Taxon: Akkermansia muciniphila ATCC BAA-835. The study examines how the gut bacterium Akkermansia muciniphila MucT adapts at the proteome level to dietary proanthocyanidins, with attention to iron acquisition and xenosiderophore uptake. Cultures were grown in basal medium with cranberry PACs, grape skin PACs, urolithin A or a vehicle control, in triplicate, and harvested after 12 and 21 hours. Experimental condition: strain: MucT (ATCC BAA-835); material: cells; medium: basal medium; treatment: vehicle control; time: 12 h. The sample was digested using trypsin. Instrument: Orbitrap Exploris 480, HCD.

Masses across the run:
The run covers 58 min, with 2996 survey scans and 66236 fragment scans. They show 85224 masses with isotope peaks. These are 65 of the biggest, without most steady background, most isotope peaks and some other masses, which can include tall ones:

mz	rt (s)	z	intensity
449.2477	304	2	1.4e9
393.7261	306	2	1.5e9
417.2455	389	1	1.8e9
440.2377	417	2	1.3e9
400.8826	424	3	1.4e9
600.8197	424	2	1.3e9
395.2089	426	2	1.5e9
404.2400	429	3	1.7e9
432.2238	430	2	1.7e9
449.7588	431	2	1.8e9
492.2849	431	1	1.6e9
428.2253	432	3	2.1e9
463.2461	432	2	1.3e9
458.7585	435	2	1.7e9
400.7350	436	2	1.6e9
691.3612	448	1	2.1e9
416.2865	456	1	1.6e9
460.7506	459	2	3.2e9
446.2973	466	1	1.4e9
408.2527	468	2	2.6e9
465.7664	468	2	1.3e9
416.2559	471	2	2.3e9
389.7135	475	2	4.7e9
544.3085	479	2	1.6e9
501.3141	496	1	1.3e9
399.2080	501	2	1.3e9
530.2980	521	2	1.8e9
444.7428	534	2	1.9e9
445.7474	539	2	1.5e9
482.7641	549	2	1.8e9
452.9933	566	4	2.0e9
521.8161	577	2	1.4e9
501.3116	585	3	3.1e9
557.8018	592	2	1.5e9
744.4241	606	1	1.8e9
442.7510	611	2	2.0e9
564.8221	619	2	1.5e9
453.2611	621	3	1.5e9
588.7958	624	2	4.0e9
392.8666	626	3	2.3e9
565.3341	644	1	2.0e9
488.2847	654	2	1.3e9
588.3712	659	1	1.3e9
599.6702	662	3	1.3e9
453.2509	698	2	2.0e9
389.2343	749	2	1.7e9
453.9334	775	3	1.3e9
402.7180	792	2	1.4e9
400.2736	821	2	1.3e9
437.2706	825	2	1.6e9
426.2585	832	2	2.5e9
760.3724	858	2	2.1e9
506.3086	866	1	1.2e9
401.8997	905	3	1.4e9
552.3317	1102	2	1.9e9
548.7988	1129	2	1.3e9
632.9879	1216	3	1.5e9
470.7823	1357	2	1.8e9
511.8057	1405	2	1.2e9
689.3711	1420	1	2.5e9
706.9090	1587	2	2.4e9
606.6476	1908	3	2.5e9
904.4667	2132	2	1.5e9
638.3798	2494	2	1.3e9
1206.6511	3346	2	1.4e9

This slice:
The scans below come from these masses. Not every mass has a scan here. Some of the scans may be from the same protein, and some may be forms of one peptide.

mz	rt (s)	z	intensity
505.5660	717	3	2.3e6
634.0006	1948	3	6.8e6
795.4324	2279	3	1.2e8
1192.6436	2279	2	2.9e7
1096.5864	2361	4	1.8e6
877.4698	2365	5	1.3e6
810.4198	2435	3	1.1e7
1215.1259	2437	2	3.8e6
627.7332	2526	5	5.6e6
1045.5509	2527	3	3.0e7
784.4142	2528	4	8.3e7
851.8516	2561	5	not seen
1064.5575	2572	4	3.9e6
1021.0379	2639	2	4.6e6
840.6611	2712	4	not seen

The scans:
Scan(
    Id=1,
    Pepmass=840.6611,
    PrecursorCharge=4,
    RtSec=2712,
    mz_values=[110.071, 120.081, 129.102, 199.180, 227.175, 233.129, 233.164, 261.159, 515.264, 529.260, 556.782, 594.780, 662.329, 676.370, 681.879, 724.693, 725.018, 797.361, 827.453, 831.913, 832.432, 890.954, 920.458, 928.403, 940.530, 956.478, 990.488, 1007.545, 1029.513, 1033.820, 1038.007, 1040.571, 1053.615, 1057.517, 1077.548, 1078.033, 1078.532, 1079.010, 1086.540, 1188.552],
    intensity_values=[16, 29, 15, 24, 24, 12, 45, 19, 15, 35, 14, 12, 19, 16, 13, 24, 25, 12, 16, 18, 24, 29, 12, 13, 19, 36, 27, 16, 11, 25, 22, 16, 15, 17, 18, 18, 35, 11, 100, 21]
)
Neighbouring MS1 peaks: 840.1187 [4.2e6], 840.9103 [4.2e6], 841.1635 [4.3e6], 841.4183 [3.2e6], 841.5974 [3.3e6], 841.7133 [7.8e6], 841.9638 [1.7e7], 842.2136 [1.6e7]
Peak labels: y_11++ at 681.88; y_15++ at 890.95; y_16++ +M at 956.48; y_17++ +Y at 1038.01; y_18++ +P at 1086.54; y_18+++ at 724.69; y_26+++ at 1033.82; b_2 +FI at 261.16; b_8 at 920.46; b_9 +H at 1057.52; b_9++ at 529.26; b_10 +M at 1188.55; b_10++ at 594.78; y_18-NH3++ at 1078.03; a_2 at 233.16; a_9 at 1029.51; imm(H) at 110.07; imm(F) at 120.08; y_18-NH3++ 13C at 1078.53
Candidates:
* FIMDKGIDHMPYMSCLDQATLLDYLRRN (confidence 90%)
Likely interfering peptide: ILLTEQEILLSTSSGTGLMEGAVR (3+), giving b_2 at 227.18; y_6 at 662.33; b_7 at 827.45; y_8 at 832.43; b_8 at 940.53; b_9 at 1053.62

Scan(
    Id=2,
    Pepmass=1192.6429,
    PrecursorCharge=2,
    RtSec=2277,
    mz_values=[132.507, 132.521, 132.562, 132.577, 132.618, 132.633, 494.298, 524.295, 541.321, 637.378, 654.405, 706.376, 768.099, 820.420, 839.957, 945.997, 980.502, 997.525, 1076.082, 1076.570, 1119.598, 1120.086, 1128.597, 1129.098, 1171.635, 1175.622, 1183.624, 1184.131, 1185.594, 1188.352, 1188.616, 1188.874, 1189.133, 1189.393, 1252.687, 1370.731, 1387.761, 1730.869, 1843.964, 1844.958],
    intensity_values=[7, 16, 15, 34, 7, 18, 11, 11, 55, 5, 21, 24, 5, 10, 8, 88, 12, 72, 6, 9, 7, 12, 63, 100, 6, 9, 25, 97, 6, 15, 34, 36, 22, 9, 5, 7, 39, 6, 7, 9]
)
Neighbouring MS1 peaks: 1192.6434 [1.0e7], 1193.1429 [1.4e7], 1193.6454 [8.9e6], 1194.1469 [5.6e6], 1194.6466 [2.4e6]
Peak labels: y_4 at 494.30; y_6 +PD at 706.38; y_7 +N at 820.42; y_12 at 1387.76; y_15 +PMD at 1730.87; y_16 +I at 1843.96; b_4 at 541.32; b_5 +I at 654.41; b_8 +PMD at 997.53; b_14++ at 839.96; b_16++ +PD at 946.00; b_18++ +FL at 1076.08; b_19++ +S at 1119.60; y_12-NH3 at 1370.73; b_4-NH3 at 524.30; b_5-NH3 at 637.38; b_8-NH3 at 980.50; precursor-NH3++ at 1184.13; y_16 13C at 1844.96
Candidates:
* RRLDIPMDQVNLLNPDFLSK (confidence 90%)

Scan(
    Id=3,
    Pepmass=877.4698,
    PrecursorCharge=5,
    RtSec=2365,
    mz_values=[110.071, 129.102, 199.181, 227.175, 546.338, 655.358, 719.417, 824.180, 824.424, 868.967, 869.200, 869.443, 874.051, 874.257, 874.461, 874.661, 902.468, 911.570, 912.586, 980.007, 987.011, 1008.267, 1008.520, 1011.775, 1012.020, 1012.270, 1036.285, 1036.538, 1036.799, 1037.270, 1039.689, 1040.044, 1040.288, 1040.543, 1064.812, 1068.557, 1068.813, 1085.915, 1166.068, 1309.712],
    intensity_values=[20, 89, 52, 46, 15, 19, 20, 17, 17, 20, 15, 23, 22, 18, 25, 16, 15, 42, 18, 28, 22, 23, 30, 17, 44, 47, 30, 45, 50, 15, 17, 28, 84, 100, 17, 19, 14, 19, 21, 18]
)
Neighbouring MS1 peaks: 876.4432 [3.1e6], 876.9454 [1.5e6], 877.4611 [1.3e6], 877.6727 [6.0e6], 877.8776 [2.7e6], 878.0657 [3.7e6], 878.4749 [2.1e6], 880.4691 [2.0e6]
Peak labels: y_9 at 911.57; y_12 +PWD at 1309.71; y_12++ at 655.36; y_13++ +K at 719.42; y_18++ at 1036.54; b_19-H2O++ at 987.01; precursor-NH3^5 at 874.05; imm(H) at 110.07; precursor-NH3^5 13C at 874.26; precursor-NH3^5 13C2 at 874.46; precursor-NH3^5 13C3 at 874.66
Candidates:
* KILLTGQATHADTIQAVNDAHIDNYLEKPWDPAVLLATAR (confidence 55%)

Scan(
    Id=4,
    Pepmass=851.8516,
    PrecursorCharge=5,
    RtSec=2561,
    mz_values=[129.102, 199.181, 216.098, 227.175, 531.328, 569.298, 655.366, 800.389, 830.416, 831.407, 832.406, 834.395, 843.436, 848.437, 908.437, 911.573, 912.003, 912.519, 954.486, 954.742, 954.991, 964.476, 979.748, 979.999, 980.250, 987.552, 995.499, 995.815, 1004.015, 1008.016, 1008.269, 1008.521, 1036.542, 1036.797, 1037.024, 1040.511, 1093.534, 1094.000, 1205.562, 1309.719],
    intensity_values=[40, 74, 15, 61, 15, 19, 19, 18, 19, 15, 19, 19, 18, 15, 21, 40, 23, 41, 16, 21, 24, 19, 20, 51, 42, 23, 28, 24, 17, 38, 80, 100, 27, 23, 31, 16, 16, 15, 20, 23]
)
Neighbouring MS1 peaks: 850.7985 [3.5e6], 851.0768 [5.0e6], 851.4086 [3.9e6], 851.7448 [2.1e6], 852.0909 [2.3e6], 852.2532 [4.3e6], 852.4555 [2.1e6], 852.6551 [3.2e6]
Peak labels: y_5 at 531.33; y_9 at 911.57; y_12 +PWD at 1309.72; y_12++ at 655.37; y_18++ at 1036.54; b_2 +IL at 227.18; a_2 at 199.18; precursor-NH3^5 at 848.44
Candidates:
* ILLTGQATHADTIQAVNDAHIDNYLEKPWDPAVLLATAR (confidence 60%)

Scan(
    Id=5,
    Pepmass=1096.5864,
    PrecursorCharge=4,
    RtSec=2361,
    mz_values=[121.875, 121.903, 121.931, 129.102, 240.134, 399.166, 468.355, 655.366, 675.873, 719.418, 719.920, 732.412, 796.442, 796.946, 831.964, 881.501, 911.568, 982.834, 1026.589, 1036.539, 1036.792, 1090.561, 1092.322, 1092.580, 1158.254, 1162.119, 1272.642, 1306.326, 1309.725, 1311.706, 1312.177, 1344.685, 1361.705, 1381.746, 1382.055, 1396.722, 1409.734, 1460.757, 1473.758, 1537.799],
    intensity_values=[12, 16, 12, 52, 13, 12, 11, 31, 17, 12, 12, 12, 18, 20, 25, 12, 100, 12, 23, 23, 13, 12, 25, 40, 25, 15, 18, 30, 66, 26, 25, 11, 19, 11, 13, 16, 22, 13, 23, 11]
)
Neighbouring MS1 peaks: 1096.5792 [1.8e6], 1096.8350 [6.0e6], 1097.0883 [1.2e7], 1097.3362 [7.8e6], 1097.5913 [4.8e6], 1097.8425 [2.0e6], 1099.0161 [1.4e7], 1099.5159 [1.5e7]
Peak labels: y_9 at 911.57; y_10 +D at 1026.59; y_12 +PW at 1309.73; y_12++ at 655.37; y_13++ +K at 719.42; y_18++ at 1036.54; y_25++ at 1396.72; y_26++ +Q at 1460.76; b_4 at 468.36; b_13++ at 675.87; b_14++ +I at 732.41; b_15++ +Q at 796.44; b_16++ +A at 831.96; b_17++ +V at 881.50; b_27++ at 1473.76; b_27+++ at 982.83; b_28++ +K at 1537.80; b_31+++ +PWD at 1158.25; precursor-NH3++++ at 1092.32; int(PWD) at 399.17; y_13++ 13C at 719.92; b_15++ 13C at 796.95; precursor-NH3++++ 13C at 1092.58
Candidates:
* KILLTGQATHADTIQAVNDAHIDNYLEKPWDPAVLLATAR (confidence 90%)

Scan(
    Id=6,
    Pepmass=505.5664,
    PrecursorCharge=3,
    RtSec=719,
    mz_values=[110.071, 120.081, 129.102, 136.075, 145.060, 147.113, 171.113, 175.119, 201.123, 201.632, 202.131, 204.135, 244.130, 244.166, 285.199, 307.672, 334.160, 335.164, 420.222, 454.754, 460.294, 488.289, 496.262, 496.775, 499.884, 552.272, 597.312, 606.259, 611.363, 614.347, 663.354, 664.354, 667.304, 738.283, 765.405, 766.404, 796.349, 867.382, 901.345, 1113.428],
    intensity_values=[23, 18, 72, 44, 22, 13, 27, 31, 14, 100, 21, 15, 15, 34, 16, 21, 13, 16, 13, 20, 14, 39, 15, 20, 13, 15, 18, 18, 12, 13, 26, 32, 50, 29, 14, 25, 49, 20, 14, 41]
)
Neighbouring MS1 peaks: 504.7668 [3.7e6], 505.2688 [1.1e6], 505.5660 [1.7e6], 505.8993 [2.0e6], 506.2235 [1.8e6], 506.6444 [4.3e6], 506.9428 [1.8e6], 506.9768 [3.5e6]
Peak labels: y_1 +R at 175.12; y_3++ +AR at 201.63; y_5++ +PD at 307.67; y_10++ at 606.26; b_6 at 738.28; b_7 +Y at 901.35; b_9 +PD at 1113.43; y_5-NH3 at 597.31; precursor-NH3+++ at 499.88; imm(F) at 120.08; imm(Y) at 136.08
Candidates:
* FRDECSYPDARR (confidence 90%)

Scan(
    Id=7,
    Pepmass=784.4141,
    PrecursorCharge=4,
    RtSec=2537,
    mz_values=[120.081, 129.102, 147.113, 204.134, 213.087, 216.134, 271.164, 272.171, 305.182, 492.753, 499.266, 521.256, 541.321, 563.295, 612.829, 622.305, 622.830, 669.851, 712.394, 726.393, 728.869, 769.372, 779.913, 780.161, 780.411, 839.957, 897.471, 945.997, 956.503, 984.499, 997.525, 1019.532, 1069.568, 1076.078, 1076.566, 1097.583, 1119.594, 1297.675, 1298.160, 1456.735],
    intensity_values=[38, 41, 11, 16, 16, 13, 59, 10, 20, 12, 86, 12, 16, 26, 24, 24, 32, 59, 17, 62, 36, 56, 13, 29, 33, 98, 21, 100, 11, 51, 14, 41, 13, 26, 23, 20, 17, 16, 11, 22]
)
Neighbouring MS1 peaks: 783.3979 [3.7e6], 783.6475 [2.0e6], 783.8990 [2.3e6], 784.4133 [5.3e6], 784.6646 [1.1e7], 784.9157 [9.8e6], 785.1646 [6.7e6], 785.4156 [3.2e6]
Compared with scan 2, this peptide measures about 750.36 Da heavier. The peaks in common include scan 2's b_4, b_8, b_14++, b_16++, b_18++ and b_19++. Moved by the same mass: scan 2's y_6 to 1456.74 (y_13 here).
Peak labels: y_1 +K at 147.11; y_2 +G at 204.13; y_3 +T at 305.18; y_5 +SE at 521.26; y_6 +T at 622.31; y_7 +F at 769.37; y_8 +K at 897.47; y_9 +S at 984.50; y_9++ at 492.75; y_10 +L at 1097.58; y_11++ +F at 622.83; y_13 +PD at 1456.74; y_13++ at 728.87; y_19++ at 1069.57; b_4 at 541.32; b_4++ at 271.16; b_8 at 997.53; b_8++ at 499.27; b_9++ +Q at 563.30; b_10++ +V at 612.83; b_11++ +N at 669.85; b_12++ +L at 726.39; b_14++ +LN at 839.96; b_16++ +PD at 946.00; b_17++ +F at 1019.53; b_18++ +L at 1076.08; b_19++ +S at 1119.59; y_1-H2O at 129.10; precursor-H2O++++ at 779.91; precursor-NH3++++ at 780.16; int(PD) at 213.09; int(SK) at 216.13; imm(F) at 120.08; precursor-NH3++++ 13C at 780.41
Candidates:
* RRLDIPMDQVNLLNPDFLSKFTSETGK (confidence 99%)

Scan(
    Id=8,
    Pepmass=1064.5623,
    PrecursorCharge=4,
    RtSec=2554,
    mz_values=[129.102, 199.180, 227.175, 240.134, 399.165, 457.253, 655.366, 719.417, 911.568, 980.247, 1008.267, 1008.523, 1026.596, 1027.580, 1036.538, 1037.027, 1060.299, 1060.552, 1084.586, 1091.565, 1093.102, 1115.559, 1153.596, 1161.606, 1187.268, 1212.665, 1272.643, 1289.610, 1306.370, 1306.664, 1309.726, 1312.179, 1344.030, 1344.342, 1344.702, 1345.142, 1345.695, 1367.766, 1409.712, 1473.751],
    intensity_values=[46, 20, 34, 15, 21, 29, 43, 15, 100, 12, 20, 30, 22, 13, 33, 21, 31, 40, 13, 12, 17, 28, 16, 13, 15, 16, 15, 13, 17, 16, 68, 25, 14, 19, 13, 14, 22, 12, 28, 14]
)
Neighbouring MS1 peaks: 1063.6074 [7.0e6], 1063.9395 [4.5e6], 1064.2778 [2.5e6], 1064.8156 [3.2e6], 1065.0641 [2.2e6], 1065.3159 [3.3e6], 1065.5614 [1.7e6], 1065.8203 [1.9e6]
Compared with scan 5, the neutral mass is about 128.10 Da lighter. Shared peaks include scan 5's y_9, y_10, y_12, y_12++, y_13++ and y_18++. Shifted by that mass, divided by the ion's charge: scan 5's b_27++ to 1409.71 (b_26++ here), b_28++ to 1473.75 (b_27++ here), b_31+++ to 1115.56 (b_30+++ here).
Peak labels: y_9 at 911.57; y_10 +D at 1026.60; y_11 +W at 1212.67; y_12 +P at 1309.73; y_12++ at 655.37; y_13++ +K at 719.42; y_18++ at 1036.54; y_19++ +I at 1093.10; y_20++ +H at 1161.61; b_2 +IL at 227.18; b_26++ at 1409.71; b_27++ +K at 1473.75; b_30+++ +PWD at 1115.56; y_19-NH3++ at 1084.59; a_2 at 199.18; precursor-NH3++++ at 1060.30; int(PWD) at 399.17; precursor-NH3++++ 13C at 1060.55
Candidates:
* ILLTGQATHADTIQAVNDAHIDNYLEKPWDPAVLLATAR (confidence 60%)

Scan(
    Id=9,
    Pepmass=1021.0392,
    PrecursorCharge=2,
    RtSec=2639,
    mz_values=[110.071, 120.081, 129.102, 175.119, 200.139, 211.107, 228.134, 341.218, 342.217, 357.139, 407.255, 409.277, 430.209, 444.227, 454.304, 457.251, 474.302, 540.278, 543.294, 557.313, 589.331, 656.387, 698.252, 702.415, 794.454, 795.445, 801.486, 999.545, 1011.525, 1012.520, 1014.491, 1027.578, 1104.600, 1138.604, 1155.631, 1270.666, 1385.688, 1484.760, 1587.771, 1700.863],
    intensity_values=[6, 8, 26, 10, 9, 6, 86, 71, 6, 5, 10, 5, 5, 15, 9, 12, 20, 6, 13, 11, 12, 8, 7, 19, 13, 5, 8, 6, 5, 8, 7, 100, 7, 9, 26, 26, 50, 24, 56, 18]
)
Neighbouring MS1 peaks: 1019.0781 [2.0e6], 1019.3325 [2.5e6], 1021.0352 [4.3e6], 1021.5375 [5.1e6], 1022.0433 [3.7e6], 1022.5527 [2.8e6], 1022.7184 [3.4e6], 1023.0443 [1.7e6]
Peak labels: y_1 +R at 175.12; y_4 +SVL at 474.30; y_5 +D at 589.33; y_6 +L at 702.42; y_7 +V at 801.49; y_9 +PE at 1027.58; y_10 +Q at 1155.63; y_11 +D at 1270.67; y_12 +D at 1385.69; y_13 +V at 1484.76; y_14 +C at 1587.77; y_15 +I at 1700.86; b_2 +IN at 228.13; b_3 +I at 341.22; b_4 +I at 454.30; b_5 +C at 557.31; b_6 +V at 656.39; b_9 +DDQ at 1014.49; y_10-NH3 at 1138.60; b_2-NH3 at 211.11; b_5-NH3 at 540.28; a_2 at 200.14; precursor-NH3++ at 1012.52; int(NIIC) at 444.23
Candidates:
* INIICVDDQPEVLDSVLR (confidence 99%)

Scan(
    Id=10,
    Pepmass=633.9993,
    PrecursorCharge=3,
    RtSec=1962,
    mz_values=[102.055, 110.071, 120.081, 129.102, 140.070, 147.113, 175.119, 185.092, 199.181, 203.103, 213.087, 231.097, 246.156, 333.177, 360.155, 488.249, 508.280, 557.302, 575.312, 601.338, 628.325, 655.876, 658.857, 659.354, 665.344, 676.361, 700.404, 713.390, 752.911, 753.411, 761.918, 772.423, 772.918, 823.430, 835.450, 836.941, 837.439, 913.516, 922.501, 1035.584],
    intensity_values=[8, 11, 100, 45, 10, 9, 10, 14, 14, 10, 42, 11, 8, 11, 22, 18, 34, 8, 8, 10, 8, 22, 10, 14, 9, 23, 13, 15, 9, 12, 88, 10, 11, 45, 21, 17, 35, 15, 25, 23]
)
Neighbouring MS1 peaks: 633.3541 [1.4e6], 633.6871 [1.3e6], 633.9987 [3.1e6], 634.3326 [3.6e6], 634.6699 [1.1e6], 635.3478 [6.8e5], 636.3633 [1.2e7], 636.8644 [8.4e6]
Peak labels: y_1 +K at 147.11; y_3 +GE at 333.18; y_5 +NK at 575.31; y_6 +T at 676.36; y_7 +F at 823.43; y_8 +V at 922.50; y_9 +L at 1035.58; y_11++ +FK at 655.88; y_12++ +D at 713.39; y_13++ +P at 761.92; y_13+++ at 508.28; y_14++ +F at 835.45; b_2 +ET at 231.10; y_1-H2O at 129.10; y_5-H2O at 557.30; y_13-H2O++ at 752.91; b_2-H2O at 213.09; b_3-H2O at 360.16; a_1 at 102.06; a_2 at 203.10; precursor-NH3+++ at 628.33; int(PDFK) at 488.25; int(PDFKL) at 601.34; int(PDFKLV) at 700.40; imm(F) at 120.08; y_13-H2O++ 13C at 753.41
Candidates:
* ETFPDFKLVFTNKGEK (confidence 99%)

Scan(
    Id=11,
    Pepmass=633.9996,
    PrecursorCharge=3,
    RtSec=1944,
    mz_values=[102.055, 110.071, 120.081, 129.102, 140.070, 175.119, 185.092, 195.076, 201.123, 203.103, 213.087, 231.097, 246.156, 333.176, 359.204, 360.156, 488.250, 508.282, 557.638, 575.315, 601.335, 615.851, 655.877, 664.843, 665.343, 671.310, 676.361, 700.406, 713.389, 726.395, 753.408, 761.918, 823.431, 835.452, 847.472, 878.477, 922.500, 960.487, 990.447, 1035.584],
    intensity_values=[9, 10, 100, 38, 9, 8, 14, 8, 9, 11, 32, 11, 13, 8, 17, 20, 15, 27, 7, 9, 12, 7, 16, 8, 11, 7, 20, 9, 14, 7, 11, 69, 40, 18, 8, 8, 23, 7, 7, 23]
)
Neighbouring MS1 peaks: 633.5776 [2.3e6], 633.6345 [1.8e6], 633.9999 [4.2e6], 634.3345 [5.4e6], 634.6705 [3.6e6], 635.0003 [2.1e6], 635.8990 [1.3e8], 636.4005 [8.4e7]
Same precursor as scan 10 and at about the same time. Recurring here: that scan's y_7, y_8, y_9, y_11++, y_12++, y_13++, y_13+++ and y_14++.
Peak labels: y_3 +GEK at 333.18; y_5 +NK at 575.32; y_6 +T at 676.36; y_7 +F at 823.43; y_8 +V at 922.50; y_9 +L at 1035.58; y_11++ +FK at 655.88; y_12++ +D at 713.39; y_13++ +P at 761.92; y_13+++ at 508.28; y_14++ +F at 835.45; b_2 +ET at 231.10; y_1-H2O at 129.10; y_13-NH3++ at 753.41; b_2-H2O at 213.09; b_3-H2O at 360.16; b_8-H2O at 960.49; a_1 at 102.06; a_2 at 203.10; int(PDFK) at 488.25; int(PDFKL) at 601.34; int(PDFKLV) at 700.41; imm(F) at 120.08
Candidates:
* ETFPDFKLVFTNKGEK (confidence 99%)

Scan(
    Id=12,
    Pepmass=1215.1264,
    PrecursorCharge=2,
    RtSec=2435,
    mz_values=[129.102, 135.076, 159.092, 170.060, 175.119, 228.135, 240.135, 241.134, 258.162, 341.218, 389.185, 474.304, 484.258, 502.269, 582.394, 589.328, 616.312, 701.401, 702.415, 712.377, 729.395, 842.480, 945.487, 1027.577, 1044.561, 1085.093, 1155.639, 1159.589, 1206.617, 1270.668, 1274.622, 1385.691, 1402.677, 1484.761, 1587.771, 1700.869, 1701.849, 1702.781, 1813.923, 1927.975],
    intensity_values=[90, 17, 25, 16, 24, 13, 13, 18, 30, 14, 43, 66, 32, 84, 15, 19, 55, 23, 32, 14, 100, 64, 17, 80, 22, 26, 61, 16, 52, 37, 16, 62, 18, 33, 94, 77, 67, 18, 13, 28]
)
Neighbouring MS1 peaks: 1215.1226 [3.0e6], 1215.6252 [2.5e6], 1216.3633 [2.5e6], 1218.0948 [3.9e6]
Relative to scan 9, this peptide measures about 388.17 Da heavier. The peaks in common include scan 9's y_6, y_9, y_10, y_11, y_12, y_13, y_14 and y_15. Shifted by that mass: scan 9's b_2 to 616.31 (b_5 here), b_3 to 729.40 (b_6 here), b_4 to 842.48 (b_7 here), b_5 to 945.49 (b_8 here), b_6 to 1044.56 (b_9 here).
Peak labels: y_1 +R at 175.12; y_4 +SVL at 474.30; y_5 +D at 589.33; y_6 +L at 702.42; y_9 +PEV at 1027.58; y_10 +Q at 1155.64; y_11 +D at 1270.67; y_12 +D at 1385.69; y_13 +V at 1484.76; y_14 +C at 1587.77; y_15 +I at 1700.87; y_16 +I at 1813.92; y_17 +N at 1927.98; y_19++ +KI at 1085.09; b_3 +MEK at 389.19; b_4 +I at 502.27; b_5 +N at 616.31; b_6 +I at 729.40; b_7 +I at 842.48; b_8 +C at 945.49; b_9 +V at 1044.56; b_10 +D at 1159.59; b_11 +D at 1274.62; b_12 +Q at 1402.68; b_4-H2O at 484.26; b_6-NH3 at 712.38; a_6 at 701.40; precursor-NH3++ at 1206.62; int(IN) at 228.14; int(INI) at 341.22
Candidates:
* MEKINIICVDDQPEVLDSVLR (confidence 99%)

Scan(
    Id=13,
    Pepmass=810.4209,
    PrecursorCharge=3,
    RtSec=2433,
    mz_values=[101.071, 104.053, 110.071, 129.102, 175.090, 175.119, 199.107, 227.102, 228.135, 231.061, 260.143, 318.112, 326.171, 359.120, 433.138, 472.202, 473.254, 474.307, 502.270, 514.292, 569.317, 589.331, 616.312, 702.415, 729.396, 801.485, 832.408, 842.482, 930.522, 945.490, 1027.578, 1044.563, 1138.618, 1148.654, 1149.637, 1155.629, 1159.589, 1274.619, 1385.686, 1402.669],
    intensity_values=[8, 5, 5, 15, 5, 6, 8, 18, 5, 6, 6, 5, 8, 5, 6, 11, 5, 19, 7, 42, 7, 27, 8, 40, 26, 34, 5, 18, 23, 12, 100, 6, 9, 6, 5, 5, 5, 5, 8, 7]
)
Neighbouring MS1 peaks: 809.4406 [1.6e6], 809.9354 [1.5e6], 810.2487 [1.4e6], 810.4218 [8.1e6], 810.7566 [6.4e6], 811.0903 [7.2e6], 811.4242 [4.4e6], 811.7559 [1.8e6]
The same neutral mass as scan 12, at another charge and at about the same time. The peaks in common include scan 12's b_12, y_1, y_4, y_5, y_6, y_9, y_10 and y_12.
Peak labels: y_1 +R at 175.12; y_4 +SVL at 474.31; y_5 +D at 589.33; y_6 +L at 702.42; y_7 +V at 801.49; y_8 +E at 930.52; y_9 +P at 1027.58; y_9++ at 514.29; y_10 +Q at 1155.63; y_12 +DD at 1385.69; b_4 at 502.27; b_5 +N at 616.31; b_6 +I at 729.40; b_7 +I at 842.48; b_8 +C at 945.49; b_9 +V at 1044.56; b_10 +D at 1159.59; b_11 +D at 1274.62; b_12 +Q at 1402.67; y_10-NH3 at 1138.62; y_10-H2O++ at 569.32; int(PE-CO) at 199.11; int(PE) at 227.10; int(IN) at 228.14; int(DD) at 231.06; int(CVD) at 318.11; int(PEV) at 326.17; int(DDQ) at 359.12; int(CVDD) at 433.14; imm(Q) at 101.07; imm(M) at 104.05
Candidates:
* MEKINIICVDDQPEVLDSVLR (confidence 99%)

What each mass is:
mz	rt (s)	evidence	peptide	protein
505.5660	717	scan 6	FRDECSYPDARR	DUF1573 domain-containing protein (B2UN31)
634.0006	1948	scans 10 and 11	ETFPDFKLVFTNKGEK	DUF1573 domain-containing protein (B2UN31)
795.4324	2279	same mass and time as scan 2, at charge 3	RRLDIPMDQVNLLNPDFLSK	Small ribosomal subunit protein bS18 (B2ULP5)
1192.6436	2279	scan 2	RRLDIPMDQVNLLNPDFLSK	Small ribosomal subunit protein bS18 (B2ULP5)
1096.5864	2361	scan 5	KILLTGQATHADTIQAVNDAHIDNYLEKPWDPAVLLATAR	Response regulator receiver protein (B2UQF5)
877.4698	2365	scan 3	KILLTGQATHADTIQAVNDAHIDNYLEKPWDPAVLLATAR (uncertain)	Response regulator receiver protein (B2UQF5), if the peptide is right
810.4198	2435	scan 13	MEKINIICVDDQPEVLDSVLR	Response regulator receiver protein (B2UQF5)
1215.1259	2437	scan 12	MEKINIICVDDQPEVLDSVLR	Response regulator receiver protein (B2UQF5)
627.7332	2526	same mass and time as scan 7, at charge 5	RRLDIPMDQVNLLNPDFLSKFTSETGK	Small ribosomal subunit protein bS18 (B2ULP5)
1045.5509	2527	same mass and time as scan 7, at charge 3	RRLDIPMDQVNLLNPDFLSKFTSETGK	Small ribosomal subunit protein bS18 (B2ULP5)
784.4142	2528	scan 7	RRLDIPMDQVNLLNPDFLSKFTSETGK	Small ribosomal subunit protein bS18 (B2ULP5)
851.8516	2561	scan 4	ILLTGQATHADTIQAVNDAHIDNYLEKPWDPAVLLATAR (uncertain)	Response regulator receiver protein (B2UQF5), if the peptide is right
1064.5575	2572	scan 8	ILLTGQATHADTIQAVNDAHIDNYLEKPWDPAVLLATAR (uncertain)	Response regulator receiver protein (B2UQF5), if the peptide is right
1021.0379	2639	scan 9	INIICVDDQPEVLDSVLR	Response regulator receiver protein (B2UQF5)
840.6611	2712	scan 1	FIMDKGIDHMPYMSCLDQATLLDYLRRN	Response regulator receiver protein (B2UQF5)

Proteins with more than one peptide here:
- Scans 1, 5, 9, 12 and 13: 4 peptides of Response regulator receiver protein (Amuc_0857, B2UQF5). These scans cover residues 1-21, 87-126 and 132-159 of its 159 residues. Scans 3, 4 and 8 may belong here too.
- Scans 2 and 7: 2 peptides of Small ribosomal subunit protein bS18 (Amuc_0094, B2ULP5). These scans cover residues 24-50 of its 81 residues.
- Scans 6, 10 and 11: 2 peptides of DUF1573 domain-containing protein (Amuc_1824, B2UN31). These scans cover residues 44-59 and 157-168 of its 188 residues.